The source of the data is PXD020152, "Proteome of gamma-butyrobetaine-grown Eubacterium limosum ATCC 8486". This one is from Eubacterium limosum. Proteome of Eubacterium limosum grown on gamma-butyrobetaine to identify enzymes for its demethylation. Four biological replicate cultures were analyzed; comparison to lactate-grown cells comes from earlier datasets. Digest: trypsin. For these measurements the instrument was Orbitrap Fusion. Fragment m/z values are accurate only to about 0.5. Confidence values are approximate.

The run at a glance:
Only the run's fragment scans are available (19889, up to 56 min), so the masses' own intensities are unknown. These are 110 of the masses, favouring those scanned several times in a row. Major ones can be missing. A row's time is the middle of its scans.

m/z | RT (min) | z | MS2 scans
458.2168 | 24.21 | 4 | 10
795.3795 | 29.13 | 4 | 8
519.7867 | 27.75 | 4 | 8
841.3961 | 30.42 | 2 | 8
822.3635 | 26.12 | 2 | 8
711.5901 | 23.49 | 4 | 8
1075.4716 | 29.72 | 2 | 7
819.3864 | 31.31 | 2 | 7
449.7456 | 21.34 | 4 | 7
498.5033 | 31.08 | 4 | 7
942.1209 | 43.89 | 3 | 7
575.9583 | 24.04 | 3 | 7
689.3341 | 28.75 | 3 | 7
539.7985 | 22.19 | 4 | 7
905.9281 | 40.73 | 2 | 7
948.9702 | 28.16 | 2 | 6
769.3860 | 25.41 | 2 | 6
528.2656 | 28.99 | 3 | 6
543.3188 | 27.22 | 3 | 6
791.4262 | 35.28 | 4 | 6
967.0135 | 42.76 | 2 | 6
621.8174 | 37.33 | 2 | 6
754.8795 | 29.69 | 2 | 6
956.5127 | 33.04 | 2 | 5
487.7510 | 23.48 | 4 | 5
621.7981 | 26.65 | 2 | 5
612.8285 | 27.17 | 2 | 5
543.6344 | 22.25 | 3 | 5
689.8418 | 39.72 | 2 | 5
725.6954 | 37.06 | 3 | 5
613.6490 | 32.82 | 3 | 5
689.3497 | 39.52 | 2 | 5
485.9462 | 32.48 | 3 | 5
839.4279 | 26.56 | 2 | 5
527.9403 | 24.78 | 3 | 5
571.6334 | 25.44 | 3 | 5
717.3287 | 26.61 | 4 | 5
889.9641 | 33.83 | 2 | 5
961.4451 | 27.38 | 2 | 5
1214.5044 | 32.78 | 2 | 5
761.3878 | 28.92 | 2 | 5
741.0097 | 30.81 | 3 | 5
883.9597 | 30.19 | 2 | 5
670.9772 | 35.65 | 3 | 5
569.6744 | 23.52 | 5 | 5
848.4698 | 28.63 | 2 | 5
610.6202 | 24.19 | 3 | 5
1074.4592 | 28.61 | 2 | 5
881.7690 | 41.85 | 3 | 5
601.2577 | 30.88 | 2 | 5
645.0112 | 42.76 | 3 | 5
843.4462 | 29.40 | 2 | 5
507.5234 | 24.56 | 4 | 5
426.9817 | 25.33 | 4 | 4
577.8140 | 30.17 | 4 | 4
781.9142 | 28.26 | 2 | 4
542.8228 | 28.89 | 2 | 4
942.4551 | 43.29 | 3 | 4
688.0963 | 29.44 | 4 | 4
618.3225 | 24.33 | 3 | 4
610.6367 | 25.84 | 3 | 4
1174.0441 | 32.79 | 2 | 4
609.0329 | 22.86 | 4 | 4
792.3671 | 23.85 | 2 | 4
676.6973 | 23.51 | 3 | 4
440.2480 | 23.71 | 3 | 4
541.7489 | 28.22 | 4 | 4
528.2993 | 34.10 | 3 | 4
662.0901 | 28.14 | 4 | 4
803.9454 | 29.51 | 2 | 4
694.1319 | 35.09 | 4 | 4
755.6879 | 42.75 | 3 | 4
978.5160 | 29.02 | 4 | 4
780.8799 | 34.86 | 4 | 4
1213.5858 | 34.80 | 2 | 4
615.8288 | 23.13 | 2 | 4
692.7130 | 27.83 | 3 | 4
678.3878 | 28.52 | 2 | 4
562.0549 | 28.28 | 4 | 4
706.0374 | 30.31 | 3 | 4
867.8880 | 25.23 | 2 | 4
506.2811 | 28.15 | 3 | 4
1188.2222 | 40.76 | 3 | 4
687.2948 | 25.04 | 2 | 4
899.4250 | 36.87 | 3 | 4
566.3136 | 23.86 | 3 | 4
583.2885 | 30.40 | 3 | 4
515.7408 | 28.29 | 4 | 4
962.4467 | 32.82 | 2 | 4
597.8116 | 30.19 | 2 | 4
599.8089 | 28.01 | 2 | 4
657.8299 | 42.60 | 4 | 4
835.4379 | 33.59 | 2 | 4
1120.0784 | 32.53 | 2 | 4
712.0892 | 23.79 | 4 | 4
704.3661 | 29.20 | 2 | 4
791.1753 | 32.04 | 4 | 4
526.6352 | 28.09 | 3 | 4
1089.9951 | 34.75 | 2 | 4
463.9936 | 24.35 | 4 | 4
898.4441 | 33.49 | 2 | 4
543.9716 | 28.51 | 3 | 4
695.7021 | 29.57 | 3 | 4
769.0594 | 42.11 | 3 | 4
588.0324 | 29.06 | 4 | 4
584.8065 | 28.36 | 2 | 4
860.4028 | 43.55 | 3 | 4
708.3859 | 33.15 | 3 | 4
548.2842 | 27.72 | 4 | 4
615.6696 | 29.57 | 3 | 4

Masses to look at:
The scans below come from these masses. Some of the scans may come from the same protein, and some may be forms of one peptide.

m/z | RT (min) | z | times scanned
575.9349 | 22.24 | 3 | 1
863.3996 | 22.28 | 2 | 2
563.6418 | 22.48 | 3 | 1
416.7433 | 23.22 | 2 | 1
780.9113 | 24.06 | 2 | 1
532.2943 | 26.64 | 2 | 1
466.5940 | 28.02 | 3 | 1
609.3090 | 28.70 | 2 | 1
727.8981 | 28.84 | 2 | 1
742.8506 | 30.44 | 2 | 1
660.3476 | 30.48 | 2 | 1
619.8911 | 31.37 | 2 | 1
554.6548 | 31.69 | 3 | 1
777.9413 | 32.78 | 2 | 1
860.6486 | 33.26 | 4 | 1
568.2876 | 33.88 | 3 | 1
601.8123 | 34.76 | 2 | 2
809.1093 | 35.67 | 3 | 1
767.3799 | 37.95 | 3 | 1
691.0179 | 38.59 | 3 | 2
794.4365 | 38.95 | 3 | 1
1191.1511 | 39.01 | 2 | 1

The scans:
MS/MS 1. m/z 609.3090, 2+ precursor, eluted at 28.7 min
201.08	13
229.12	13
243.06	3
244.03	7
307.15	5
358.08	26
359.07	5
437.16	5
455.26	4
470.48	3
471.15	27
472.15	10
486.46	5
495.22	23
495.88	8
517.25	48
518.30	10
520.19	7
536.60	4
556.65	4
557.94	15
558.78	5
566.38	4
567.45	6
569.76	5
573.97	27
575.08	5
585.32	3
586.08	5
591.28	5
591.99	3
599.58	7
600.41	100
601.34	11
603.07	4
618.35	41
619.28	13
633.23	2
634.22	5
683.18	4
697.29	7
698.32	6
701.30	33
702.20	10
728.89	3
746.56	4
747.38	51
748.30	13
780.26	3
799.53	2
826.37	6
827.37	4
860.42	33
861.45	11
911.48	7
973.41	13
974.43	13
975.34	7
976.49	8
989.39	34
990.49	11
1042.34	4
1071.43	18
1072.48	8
Marked peaks:
y2 307.15
y4 517.25
y5 618.35
y6 747.38
y7 860.42
y8 989.39
y8²⁺ 495.22
b2 229.12
b3 358.08
b4 471.15
b6 701.30
b8 911.48
b9 1071.43
b7-H2O 780.26
a2 201.08
precursor-H2O²⁺ 600.41
b3 iso1 359.07
b4 iso1 472.15
y4 iso1 518.30
y5 iso1 619.28
b6 iso1 702.20
y6 iso1 748.30
y7 iso1 861.45
y8 iso1 990.49
b9 iso1 1072.48
Proposed peptide: DIEIETPIC[+57.0215]K
How sure: 99%

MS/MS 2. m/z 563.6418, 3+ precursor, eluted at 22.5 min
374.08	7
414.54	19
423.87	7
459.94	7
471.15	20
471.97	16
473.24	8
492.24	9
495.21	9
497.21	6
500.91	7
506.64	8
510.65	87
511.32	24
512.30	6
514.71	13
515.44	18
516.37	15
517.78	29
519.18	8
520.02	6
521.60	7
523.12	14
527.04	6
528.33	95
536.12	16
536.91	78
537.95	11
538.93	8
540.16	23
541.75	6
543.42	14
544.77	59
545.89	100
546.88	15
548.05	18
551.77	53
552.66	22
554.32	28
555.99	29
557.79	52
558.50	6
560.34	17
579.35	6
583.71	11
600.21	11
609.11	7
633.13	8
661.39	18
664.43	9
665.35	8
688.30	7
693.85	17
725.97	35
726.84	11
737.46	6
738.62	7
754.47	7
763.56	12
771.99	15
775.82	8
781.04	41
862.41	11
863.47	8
Marked peaks:
y4 473.24
y5 560.34
y6 661.39
y8 862.41
y13²⁺ 737.46
y14²⁺ 781.04
b6 664.43
b11²⁺ 609.11
y5-NH3 543.42
b7²⁺ or b4 414.54
precursor-H2O³⁺ 557.79
Proposed peptide: KSVVHLYNSTSVAQR
How sure: 99%

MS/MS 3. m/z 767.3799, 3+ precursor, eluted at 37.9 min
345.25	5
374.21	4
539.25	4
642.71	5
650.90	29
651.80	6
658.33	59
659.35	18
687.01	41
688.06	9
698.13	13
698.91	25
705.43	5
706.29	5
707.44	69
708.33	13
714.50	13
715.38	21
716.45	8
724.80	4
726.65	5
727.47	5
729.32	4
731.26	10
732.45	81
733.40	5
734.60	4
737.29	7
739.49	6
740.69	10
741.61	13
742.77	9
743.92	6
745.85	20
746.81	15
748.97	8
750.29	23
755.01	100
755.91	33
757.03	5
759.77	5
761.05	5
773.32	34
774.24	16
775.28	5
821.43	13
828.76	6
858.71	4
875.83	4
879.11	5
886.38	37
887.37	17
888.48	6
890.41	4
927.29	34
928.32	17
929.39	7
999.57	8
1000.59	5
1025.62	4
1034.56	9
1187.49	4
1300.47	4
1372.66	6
Marked peaks:
y3 345.25
y6 658.33
y7 773.32
y8 886.38
y9 999.57
y12 1372.66
y12²⁺ 687.01
b7 927.29
b9 1187.49
b10 1300.47
b10²⁺ 650.90
b11²⁺ 707.44
b13²⁺ 821.43
b17²⁺ 1034.56
b12-H2O²⁺ 755.01
b17-H2O²⁺ 1025.62
precursor-H2O³⁺ 761.05
y6 iso1 659.35
y7 iso1 774.24
y8 iso1 887.37
b7 iso1 928.32
y9 iso1 1000.59
Proposed peptide: HC[+57.0215]DQWTVPYLLIDPTDLGR at M+1
How sure: 99%

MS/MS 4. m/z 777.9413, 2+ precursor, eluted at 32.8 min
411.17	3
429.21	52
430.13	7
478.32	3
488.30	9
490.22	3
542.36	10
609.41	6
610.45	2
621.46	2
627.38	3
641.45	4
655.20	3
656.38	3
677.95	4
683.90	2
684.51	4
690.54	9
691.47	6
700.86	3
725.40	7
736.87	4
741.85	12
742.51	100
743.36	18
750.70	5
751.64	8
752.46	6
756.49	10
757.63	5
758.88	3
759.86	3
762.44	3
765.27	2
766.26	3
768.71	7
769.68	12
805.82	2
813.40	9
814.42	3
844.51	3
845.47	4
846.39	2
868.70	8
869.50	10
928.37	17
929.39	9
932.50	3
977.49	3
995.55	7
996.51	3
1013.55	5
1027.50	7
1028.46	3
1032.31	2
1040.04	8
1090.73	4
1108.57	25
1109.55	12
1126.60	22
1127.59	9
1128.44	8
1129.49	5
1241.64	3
Marked peaks:
y5 429.21
y6 542.36
y7 641.45
y8 756.49
y9 813.40
y10 928.37
y11 1027.50
y13 1241.64
b6 627.38
b7 742.51
b10 1013.55
b11 1126.60
y5-H2O 411.17
b6-H2O 609.41
b10-H2O 995.55
b11-H2O 1108.57
y5 iso1 430.13
b6-H2O iso1 610.45
b7 iso1 743.36
y8 iso1 757.63
y9 iso1 814.42
y10 iso1 929.39
b10-H2O iso1 996.51
y11 iso1 1028.46
b11-H2O iso1 1109.55
b11 iso1 1127.59
Proposed peptide: LSILTVDGDVIPAGGK
How sure: 99%

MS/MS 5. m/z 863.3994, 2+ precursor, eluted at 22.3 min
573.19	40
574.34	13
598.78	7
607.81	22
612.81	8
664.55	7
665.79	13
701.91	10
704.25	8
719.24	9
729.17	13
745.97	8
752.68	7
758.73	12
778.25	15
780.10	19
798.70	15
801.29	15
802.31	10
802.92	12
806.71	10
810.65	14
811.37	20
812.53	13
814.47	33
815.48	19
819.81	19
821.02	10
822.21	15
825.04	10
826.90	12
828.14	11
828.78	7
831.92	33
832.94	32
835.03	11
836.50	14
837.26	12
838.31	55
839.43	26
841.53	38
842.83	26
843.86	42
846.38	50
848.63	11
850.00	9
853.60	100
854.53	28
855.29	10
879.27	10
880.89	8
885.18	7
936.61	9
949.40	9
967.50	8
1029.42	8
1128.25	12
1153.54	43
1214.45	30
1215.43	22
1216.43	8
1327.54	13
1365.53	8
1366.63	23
Marked peaks:
y5 573.19
y7 838.31
y8 967.50
y10 1214.45
y10²⁺ 607.81
y11 1327.54
y11²⁺ 664.55
b10 1153.54
b12 1365.53
y8-H2O 949.40
y10-H2O²⁺ 598.78
y5 iso1 574.34
y7 iso1 839.43
y10 iso1 1215.43
Proposed peptide: VAEVISC[+57.0215]EQHPDADR
How sure: 99%

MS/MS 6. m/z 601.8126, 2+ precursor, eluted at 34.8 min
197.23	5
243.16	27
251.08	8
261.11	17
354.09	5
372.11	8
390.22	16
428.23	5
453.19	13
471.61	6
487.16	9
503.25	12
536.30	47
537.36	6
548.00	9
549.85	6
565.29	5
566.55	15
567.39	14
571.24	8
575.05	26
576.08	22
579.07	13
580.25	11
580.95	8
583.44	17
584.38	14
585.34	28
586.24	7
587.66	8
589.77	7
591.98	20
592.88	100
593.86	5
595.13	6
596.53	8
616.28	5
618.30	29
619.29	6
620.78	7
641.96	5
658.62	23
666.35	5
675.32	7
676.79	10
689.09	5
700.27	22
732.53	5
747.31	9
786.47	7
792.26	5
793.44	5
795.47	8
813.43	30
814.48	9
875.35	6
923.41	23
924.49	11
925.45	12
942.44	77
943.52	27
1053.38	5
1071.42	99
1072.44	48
Marked peaks:
y2 261.11
y3 390.22
y4 503.25
y5 618.30
y6 747.31
y7 875.35
b5 585.34
b6 700.27
b7 813.43
b8 942.44
b9 1071.42
y2-H2O 243.16
y3-H2O 372.11
b7-H2O 795.47
b8-NH3 925.45
a4 428.23
precursor-H2O²⁺ 592.88
b5 iso1 586.24
y5 iso1 619.29
b7 iso1 814.48
b8 iso1 943.52
b9 iso1 1072.44
Proposed peptide: LLTQEDLEEL
How sure: 99%

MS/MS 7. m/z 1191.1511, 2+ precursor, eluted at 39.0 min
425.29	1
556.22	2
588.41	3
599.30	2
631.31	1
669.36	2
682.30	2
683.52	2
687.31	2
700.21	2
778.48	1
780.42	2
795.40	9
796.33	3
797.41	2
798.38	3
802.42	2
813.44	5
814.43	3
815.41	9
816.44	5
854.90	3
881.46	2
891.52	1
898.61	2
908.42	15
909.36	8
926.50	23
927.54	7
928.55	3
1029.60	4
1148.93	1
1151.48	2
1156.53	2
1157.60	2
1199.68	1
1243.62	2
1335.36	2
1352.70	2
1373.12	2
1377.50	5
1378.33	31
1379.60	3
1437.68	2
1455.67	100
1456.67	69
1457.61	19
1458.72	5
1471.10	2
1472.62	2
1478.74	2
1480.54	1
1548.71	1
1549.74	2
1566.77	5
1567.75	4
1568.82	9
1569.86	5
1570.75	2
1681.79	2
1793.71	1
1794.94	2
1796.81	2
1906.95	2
Marked peaks:
y5 588.41
y7 815.41
y8 928.55
y9 1029.60
y13 1455.67
y14 1568.82
b7 813.44
b8 926.50
b12 1352.70
b14 1566.77
y7-NH3 798.38
b6-H2O 682.30
b7-H2O 795.40
b8-H2O 908.42
b14-NH3 1549.74
b7 iso1 814.43
y7 iso1 816.44
b8-H2O iso1 909.36
b8 iso1 927.54
y13 iso1 1456.67
b14 iso1 1567.75
y14 iso1 1569.86
Proposed peptide: TLIEQDLIPDDVTIQVLTQAR
How sure: 99%

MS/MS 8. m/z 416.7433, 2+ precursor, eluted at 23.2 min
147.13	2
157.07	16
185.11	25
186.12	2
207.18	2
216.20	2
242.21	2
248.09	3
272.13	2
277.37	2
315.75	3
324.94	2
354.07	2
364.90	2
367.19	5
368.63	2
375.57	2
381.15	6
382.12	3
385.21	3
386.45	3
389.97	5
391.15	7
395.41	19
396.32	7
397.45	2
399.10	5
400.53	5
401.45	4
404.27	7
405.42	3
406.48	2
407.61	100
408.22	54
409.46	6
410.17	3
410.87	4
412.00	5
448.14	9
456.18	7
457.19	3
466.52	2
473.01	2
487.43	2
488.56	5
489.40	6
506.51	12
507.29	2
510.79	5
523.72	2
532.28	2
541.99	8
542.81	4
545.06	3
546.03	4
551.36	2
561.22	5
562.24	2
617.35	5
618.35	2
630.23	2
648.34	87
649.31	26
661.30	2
Marked peaks:
y2 248.09
y4 448.14
y5 561.22
y6 648.34
b2 185.11
b3 272.13
b4 385.21
b5 456.18
y6-H2O 630.23
b4-H2O 367.19
a2 157.07
precursor-H2O²⁺ 407.61
y5 iso1 562.24
y6 iso1 649.31
Proposed peptide: ALSLAETK
How sure: 99%

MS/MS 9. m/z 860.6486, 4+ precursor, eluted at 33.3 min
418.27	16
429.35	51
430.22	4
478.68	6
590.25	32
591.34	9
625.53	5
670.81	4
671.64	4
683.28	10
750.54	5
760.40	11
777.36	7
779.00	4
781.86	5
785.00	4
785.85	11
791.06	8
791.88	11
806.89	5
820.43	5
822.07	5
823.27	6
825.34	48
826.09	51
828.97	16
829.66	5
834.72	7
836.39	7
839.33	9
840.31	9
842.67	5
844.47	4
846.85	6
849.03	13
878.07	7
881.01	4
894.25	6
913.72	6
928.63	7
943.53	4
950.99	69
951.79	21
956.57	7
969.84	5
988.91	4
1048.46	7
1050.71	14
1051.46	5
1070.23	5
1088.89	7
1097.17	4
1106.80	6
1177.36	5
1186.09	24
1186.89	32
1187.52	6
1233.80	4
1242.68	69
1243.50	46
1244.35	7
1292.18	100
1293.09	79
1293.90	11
Marked peaks:
y4 418.27
y6 590.25
y8 760.40
y9²⁺ 429.35
y10 956.57
y18²⁺ 928.63
y20²⁺ 1050.71
y22²⁺ 1186.89
y22³⁺ 791.88
b7 836.39
b15²⁺ 878.07
b20²⁺ 1186.09
b21²⁺ 1242.68
b21³⁺ 828.97
b22²⁺ 1292.18
b25³⁺ 950.99
y9-H2O 839.33
y9-NH3 840.31
y6 iso1 591.34
Proposed peptide: HPEVPIYC[+57.0215]AC[+57.0215]IDEGLNDHSYIVPGLGDAGDR
How sure: 90%

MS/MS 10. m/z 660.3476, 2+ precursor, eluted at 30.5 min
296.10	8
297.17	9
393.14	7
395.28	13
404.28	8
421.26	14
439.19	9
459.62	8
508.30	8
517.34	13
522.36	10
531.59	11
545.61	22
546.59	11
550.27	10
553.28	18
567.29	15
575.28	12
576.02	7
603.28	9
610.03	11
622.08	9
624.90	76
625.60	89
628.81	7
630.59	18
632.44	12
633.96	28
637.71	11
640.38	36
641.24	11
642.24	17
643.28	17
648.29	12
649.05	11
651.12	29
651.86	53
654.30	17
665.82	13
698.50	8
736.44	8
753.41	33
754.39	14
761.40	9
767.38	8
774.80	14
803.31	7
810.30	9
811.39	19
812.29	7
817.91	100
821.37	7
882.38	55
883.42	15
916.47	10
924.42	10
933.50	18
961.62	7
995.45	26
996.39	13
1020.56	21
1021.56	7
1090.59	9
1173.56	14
Marked peaks:
y4 404.28
y5 517.34
y6 630.59
y7 761.40
y9 933.50
y10 1020.56
y11²⁺ 575.28
b8 803.31
b9 916.47
b12 1173.56
y10 iso1 1021.56
Proposed peptide: GLESN[+0.9840]GMILSAVK
How sure: 85%

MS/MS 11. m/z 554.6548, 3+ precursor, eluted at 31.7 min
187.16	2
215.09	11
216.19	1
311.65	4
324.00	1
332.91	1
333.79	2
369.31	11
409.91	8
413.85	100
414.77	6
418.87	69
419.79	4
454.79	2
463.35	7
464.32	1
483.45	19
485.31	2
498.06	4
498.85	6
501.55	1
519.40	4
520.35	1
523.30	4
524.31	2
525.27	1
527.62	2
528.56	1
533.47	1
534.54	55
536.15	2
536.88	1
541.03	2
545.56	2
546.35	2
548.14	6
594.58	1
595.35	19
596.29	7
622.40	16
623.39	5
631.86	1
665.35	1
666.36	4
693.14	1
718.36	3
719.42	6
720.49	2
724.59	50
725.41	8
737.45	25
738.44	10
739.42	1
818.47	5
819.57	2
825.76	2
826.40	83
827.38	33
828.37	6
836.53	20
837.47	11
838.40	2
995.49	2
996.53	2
Marked peaks:
y8 826.40
y8²⁺ 413.85
y9²⁺ 463.35
y10 996.53
y10²⁺ 498.85
y11²⁺ 534.54
y15²⁺ 724.59
b2 215.09
b6 595.35
b8 737.45
b8²⁺ 369.31
b9 836.53
b9²⁺ 418.87
b8-H2O 719.42
b9-H2O 818.47
b9-H2O²⁺ 409.91
a2 187.16
b8-H2O iso1 720.49
b8 iso1 738.44
b9-H2O iso1 819.57
y8 iso1 827.38
b9 iso1 837.47
Proposed peptide: LTPVLAAAVPDEPGALK
How sure: 90%

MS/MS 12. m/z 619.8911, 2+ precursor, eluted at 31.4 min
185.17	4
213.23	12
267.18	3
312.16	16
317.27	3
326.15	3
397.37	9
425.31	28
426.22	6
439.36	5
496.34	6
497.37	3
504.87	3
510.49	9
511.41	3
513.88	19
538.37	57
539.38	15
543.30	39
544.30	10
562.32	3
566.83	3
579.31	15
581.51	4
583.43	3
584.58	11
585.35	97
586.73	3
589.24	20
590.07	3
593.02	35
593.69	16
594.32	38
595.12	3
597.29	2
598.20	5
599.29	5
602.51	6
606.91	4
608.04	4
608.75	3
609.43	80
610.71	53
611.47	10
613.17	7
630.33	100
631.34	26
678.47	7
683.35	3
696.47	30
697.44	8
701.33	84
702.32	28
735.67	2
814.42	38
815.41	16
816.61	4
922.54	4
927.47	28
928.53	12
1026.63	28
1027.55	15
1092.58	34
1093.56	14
Marked peaks:
y3 317.27
y5 543.30
y6 630.33
y7 701.33
y8 814.42
y9 927.47
y10 1026.63
y10²⁺ 513.88
b2 213.23
b3 312.16
b4 425.31
b5 538.37
b6 609.43
b7 696.47
b9 922.54
b11 1092.58
y7-H2O 683.35
b7-H2O 678.47
a2 185.17
a4 397.37
a6 581.51
precursor-H2O²⁺ 610.71
b4 iso1 426.22
b5 iso1 539.38
y5 iso1 544.30
y6 iso1 631.34
b7 iso1 697.44
y7 iso1 702.32
y8 iso1 815.41
y9 iso1 928.53
y10 iso1 1027.55
b11 iso1 1093.56
Proposed peptide: LVVILASPEGIK
How sure: 99%

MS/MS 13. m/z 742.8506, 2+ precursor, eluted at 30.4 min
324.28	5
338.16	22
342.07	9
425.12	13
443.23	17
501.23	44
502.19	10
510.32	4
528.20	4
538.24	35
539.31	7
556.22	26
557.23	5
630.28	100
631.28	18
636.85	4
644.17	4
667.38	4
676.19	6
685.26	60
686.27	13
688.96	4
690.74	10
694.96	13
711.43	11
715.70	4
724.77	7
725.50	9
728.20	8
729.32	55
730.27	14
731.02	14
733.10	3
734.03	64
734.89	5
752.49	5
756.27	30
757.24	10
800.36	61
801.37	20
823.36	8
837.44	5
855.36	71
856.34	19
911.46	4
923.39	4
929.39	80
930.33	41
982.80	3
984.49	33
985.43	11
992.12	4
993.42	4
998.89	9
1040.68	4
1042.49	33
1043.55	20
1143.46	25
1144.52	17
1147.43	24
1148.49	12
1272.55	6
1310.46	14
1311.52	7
Marked peaks:
y2 338.16
y3 501.23
y4 630.28
y5 729.32
y6 800.36
y7 929.39
y8 1042.49
y9 1143.46
y10 1272.55
y10²⁺ 636.85
b3 342.07
b4 443.23
b5 556.22
b6 685.26
b7 756.27
b8 855.36
b9 984.49
b10 1147.43
b11 1310.46
y7-H2O 911.46
b4-H2O 425.12
b5-H2O 538.24
b6-H2O 667.38
b8-H2O 837.44
a5 528.20
precursor-H2O²⁺ 734.03
y3 iso1 502.19
b5-H2O iso1 539.31
b5 iso1 557.23
y4 iso1 631.28
b6 iso1 686.27
y5 iso1 730.27
b7 iso1 757.24
y6 iso1 801.37
b8 iso1 856.34
y7 iso1 930.33
b9 iso1 985.43
y8 iso1 1043.55
y9 iso1 1144.52
b10 iso1 1148.49
b11 iso1 1311.52
Proposed peptide: DPETLEAVEYYR
How sure: 99%

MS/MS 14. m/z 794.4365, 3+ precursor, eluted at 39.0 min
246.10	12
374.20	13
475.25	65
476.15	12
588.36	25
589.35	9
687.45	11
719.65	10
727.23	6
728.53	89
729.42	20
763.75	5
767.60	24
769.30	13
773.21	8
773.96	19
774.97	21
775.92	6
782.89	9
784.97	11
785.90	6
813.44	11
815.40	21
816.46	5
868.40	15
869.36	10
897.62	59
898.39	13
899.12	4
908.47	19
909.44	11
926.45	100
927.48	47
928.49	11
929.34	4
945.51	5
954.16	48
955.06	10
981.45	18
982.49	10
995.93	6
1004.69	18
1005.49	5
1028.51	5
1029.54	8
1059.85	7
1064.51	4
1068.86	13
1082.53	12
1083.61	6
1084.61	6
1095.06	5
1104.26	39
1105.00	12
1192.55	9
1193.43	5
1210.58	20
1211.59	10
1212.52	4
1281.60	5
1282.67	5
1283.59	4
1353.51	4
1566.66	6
The same neutral mass as scan 7, at another charge and at about the same time. Recurring here: that scan's b7, b8, y5, y7, y8 and y9.
Marked peaks:
y2 246.10
y3 374.20
y4 475.25
y5 588.36
y6 687.45
y7 815.40
y8 928.49
y9 1029.54
y13²⁺ 728.53
y14²⁺ 784.97
y16²⁺ 899.12
b7 813.44
b8 926.45
b13²⁺ 727.23
b16²⁺ 897.62
b17²⁺ 954.16
b18²⁺ 1004.69
b19²⁺ 1068.86
b20²⁺ 1104.26
b8-H2O 908.47
b14-H2O²⁺ 774.97
b20-H2O²⁺ 1095.06
y4 iso1 476.15
y5 iso1 589.35
y7 iso1 816.46
b8 iso1 927.48
y8 iso1 929.34
Proposed peptide: TLIEQDLIPDDVTIQVLTQAR
How sure: 99%

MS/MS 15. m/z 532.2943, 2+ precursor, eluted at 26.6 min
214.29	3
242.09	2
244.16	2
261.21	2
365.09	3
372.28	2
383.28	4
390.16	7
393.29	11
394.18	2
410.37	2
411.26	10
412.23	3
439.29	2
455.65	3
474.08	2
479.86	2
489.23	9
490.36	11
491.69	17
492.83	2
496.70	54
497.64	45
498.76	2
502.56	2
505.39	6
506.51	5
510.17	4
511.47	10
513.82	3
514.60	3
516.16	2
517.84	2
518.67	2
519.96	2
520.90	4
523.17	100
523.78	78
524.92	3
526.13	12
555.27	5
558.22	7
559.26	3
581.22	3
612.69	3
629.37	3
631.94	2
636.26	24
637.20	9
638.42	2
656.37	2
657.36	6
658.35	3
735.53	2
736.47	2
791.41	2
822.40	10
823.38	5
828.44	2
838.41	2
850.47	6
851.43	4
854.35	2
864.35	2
Marked peaks:
y3 390.16
y4 489.23
y5 636.26
y7 822.40
b2 242.09
y2-NH3 244.16
b4-NH3 411.26
b5-NH3 558.22
b6-NH3 657.36
precursor-H2O²⁺ 523.17
b4-NH3 iso1 412.23
b5-NH3 iso1 559.26
y5 iso1 637.20
b6-NH3 iso1 658.35
y7 iso1 823.38
Proposed peptide: QISVFVENK
How sure: 99%

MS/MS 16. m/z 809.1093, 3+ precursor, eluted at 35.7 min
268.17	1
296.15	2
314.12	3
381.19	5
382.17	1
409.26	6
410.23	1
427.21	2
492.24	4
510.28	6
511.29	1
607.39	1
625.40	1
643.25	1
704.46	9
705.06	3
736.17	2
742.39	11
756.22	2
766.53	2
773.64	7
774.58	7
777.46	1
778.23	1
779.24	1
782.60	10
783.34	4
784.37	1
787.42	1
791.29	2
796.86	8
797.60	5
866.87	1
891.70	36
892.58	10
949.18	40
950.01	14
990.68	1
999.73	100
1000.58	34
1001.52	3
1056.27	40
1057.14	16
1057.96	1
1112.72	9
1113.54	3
Marked peaks:
y17²⁺ 891.70
y18²⁺ 949.18
y19²⁺ 999.73
y20²⁺ 1056.27
y20³⁺ 704.46
y21³⁺ 742.39
b3 314.12
b4 427.21
b4-H2O 409.26
b5-H2O 510.28
y10 or y21²⁺ 1112.72
b4-H2O iso1 410.23
b5-H2O iso1 511.29
Proposed peptide: EAIITDPMLATGVSSVHTIDILK at M+1
How sure: 90%

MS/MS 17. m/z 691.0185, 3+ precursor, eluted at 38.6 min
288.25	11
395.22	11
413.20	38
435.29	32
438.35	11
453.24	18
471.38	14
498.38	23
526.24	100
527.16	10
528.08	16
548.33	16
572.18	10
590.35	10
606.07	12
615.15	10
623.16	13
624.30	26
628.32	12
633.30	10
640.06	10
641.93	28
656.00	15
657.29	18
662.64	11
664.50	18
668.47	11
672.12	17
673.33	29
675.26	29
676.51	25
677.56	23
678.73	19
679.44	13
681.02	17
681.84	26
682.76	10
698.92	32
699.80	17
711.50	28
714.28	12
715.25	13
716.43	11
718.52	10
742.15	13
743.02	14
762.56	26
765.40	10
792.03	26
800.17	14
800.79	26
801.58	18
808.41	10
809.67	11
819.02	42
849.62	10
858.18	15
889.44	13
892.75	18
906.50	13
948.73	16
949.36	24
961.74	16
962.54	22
Marked peaks:
y2 288.25
y3 435.29
y4 548.33
y5 711.50
y10²⁺ 615.15
y12²⁺ 698.92
b6 675.26
b13²⁺ 681.02
b14²⁺ 762.56
b15²⁺ 819.02
b16²⁺ 892.75
b4-H2O 453.24
b4 or y7²⁺ 471.38
Proposed peptide: EIEVGFPAASETEYIFLR
How sure: 90%

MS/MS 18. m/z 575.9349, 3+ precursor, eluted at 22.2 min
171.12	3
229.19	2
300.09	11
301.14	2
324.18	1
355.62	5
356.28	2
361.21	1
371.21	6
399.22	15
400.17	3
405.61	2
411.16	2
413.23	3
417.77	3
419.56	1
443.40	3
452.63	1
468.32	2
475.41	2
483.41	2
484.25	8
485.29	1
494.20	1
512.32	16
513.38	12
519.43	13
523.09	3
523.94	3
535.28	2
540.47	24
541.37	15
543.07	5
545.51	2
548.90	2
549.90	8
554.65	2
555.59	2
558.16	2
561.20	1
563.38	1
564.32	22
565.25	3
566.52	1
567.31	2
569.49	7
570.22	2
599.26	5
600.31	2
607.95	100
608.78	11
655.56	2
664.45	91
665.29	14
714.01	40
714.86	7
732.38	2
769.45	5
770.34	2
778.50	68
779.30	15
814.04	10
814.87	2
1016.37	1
Marked peaks:
y6²⁺ 355.62
y9²⁺ 564.32
y10²⁺ 607.95
y11²⁺ 664.45
y11³⁺ 443.40
y12²⁺ 714.01
y13²⁺ 778.50
y13³⁺ 519.43
y14²⁺ 814.04
y14³⁺ 543.07
b2 171.12
b3 300.09
b4 399.22
b5 512.32
b6 599.26
y13-H2O²⁺ 769.45
b4 iso1 400.17
b6 iso1 600.31
Proposed peptide: VAEVISC[+57.0215]EQHPDADR
How sure: 99%

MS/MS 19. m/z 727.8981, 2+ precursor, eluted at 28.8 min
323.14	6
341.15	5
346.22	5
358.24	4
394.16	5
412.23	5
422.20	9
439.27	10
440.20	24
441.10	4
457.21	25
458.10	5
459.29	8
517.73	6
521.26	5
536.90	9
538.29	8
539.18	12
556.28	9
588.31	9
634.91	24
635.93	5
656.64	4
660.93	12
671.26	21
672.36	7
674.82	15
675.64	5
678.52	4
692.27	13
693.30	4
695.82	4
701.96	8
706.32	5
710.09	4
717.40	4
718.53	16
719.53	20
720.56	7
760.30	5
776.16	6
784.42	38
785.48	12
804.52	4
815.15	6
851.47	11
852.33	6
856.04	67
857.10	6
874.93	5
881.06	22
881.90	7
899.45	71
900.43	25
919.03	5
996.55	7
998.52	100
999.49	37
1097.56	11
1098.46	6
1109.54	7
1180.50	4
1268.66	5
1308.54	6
Marked peaks:
y3 346.22
y4 459.29
y5 588.31
y7 784.42
y8 899.45
y9 998.52
y10 1097.56
y12 1268.66
y12²⁺ 634.91
b4 358.24
b5 457.21
b6 556.28
b7 671.26
b10 996.55
b11 1109.54
b12 1180.50
b13 1308.54
b4-NH3 341.15
b5-H2O 439.27
b5-NH3 440.20
b6-H2O 538.29
b6-NH3 539.18
b5-NH3 iso1 441.10
b5 iso1 458.10
b7 iso1 672.36
y7 iso1 785.48
y8 iso1 900.43
y9 iso1 999.49
y10 iso1 1098.46
Proposed peptide: SVGNVVDPVELAQK
How sure: 99%

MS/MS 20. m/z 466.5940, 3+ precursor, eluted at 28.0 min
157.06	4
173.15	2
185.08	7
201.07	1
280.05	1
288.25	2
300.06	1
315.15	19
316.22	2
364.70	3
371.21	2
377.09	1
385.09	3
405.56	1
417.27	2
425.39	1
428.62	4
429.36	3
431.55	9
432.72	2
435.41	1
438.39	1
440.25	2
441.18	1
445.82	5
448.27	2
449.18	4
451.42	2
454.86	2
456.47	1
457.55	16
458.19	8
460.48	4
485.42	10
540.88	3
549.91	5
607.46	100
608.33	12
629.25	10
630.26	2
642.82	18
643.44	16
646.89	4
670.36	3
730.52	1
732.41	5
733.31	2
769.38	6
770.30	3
Marked peaks:
y5 629.25
y5²⁺ 315.15
y6²⁺ 364.70
y7²⁺ 428.62
y8²⁺ 485.42
y9²⁺ 549.91
y10²⁺ 607.46
y11²⁺ 642.82
b2 185.08
b6 670.36
b7 769.38
b7²⁺ 385.09
y9-H2O²⁺ 540.88
y5 iso1 630.26
b7 iso1 770.30
Proposed peptide: IADELKVPDELR
How sure: 99%

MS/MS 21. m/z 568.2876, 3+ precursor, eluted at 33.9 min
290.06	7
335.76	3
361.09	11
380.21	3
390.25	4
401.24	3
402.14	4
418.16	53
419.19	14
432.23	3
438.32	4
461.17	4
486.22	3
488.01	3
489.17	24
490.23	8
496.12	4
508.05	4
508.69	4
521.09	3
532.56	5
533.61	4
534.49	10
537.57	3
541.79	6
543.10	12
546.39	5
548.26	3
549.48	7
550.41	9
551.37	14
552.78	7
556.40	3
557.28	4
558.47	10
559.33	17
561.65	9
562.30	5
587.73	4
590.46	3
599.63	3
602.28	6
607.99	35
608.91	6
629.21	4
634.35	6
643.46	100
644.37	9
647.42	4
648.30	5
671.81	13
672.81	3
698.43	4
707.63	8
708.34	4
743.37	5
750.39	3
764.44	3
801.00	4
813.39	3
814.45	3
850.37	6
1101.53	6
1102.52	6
Marked peaks:
y2 290.06
y3 361.09
y4 418.16
y5 489.17
y6 602.28
y11²⁺ 558.47
y15²⁺ 743.37
b4 402.14
b11 1101.53
b11²⁺ 551.37
b12²⁺ 607.99
b13²⁺ 643.46
b14²⁺ 671.81
b15²⁺ or y14²⁺ 707.63
y4 iso1 419.19
y5 iso1 490.23
Proposed peptide: GC[+57.0215]AIADTELGLLAGADR
How sure: 99%

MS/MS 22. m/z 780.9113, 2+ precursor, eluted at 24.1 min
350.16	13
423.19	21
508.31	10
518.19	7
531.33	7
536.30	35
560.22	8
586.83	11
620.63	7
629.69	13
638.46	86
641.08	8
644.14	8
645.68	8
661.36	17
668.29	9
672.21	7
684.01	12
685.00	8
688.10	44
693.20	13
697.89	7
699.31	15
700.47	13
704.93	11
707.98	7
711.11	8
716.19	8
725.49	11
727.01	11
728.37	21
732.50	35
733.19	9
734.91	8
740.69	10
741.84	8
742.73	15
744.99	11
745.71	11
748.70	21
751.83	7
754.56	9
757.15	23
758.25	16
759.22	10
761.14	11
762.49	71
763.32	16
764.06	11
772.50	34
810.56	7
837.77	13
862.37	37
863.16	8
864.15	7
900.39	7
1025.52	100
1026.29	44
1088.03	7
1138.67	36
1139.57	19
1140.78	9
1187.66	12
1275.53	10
Relative to scan 2, this peptide measures about 128.10 Da lighter. Recurring here: that scan's y5, y6 and y8. Moved by the same mass: that scan's b6 to 536.30 (b5 here).
Marked peaks:
y5 560.22
y6 661.36
y8 862.37
y9 1025.52
y10 1138.67
y11 1275.53
y11²⁺ 638.46
y12²⁺ 688.10
b4 423.19
b5 536.30
b6 699.31
b8 900.39
b11 1187.66
b5-H2O 518.19
a5 508.31
y10 iso1 1139.57
Proposed peptide: SVVHLYNSTSVAQR
How sure: 99%

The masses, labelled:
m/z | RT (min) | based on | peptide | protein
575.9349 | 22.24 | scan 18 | VAEVISC[+57.0215]EQHPDADR | metG
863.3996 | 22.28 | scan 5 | VAEVISC[+57.0215]EQHPDADR | metG
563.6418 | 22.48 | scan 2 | KSVVHLYNSTSVAQR | leuA
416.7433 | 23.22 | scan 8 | ALSLAETK | Acetolactate synthase (A0A6N3FA18)
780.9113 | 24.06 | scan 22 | SVVHLYNSTSVAQR | leuA
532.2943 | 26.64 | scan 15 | QISVFVENK | Acetolactate synthase (A0A6N3FA18)
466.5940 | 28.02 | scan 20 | IADELKVPDELR | metG
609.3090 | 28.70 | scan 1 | DIEIETPIC[+57.0215]K | upp
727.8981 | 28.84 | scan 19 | SVGNVVDPVELAQK | metG
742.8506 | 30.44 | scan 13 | DPETLEAVEYYR | upp
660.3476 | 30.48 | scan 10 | GLESN[+0.9840]GMILSAVK | metG
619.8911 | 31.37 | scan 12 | LVVILASPEGIK | upp
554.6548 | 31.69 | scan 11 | LTPVLAAAVPDEPGALK | Acetolactate synthase (A0A6N3FA18)
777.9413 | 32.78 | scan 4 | LSILTVDGDVIPAGGK | metG
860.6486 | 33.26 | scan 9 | HPEVPIYC[+57.0215]AC[+57.0215]IDEGLNDHSYIVPGLGDAGDR | upp
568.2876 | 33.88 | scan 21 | GC[+57.0215]AIADTELGLLAGADR | leuA
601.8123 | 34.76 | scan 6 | LLTQEDLEEL | Acetolactate synthase (A0A6N3FA18)
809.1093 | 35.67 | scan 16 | EAIITDPMLATGVSSVHTIDILK at M+1 | upp
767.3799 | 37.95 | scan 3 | HC[+57.0215]DQWTVPYLLIDPTDLGR at M+1 | leuA
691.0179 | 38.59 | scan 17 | EIEVGFPAASETEYIFLR | leuA
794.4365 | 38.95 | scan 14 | TLIEQDLIPDDVTIQVLTQAR | leuA
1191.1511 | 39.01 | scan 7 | TLIEQDLIPDDVTIQVLTQAR | leuA

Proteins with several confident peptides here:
- Scans 1, 9, 12, 13 and 16: 5 peptides of Uracil phosphoribosyltransferase (upp, A0AAC9QXS5). These scans cover residues 52-61, 105-116, 126-148, 157-168 and 174-204 of its 209 residues.
- Scans 2, 3, 7, 14, 17, 21 and 22: 6 peptides of 2-isopropylmalate synthase (leuA, A0AAC9QT71). These scans cover residues 68-106, 122-136, 249-265 and 352-370 of its 552 residues.
- Scans 4, 5, 10, 18, 19 and 20: 5 peptides of Methionine--tRNA ligase (metG, A0AAC9QRZ1). These scans cover residues 303-316, 472-483, 554-568, 614-626 and 630-645 of its 647 residues.
- Scans 6, 8, 11 and 15: 4 peptides of Acetolactate synthase (B2M23_11520, A0A6N3FA18). These scans cover residues 5-13, 33-40, 68-84 and 134-143 of its 143 residues.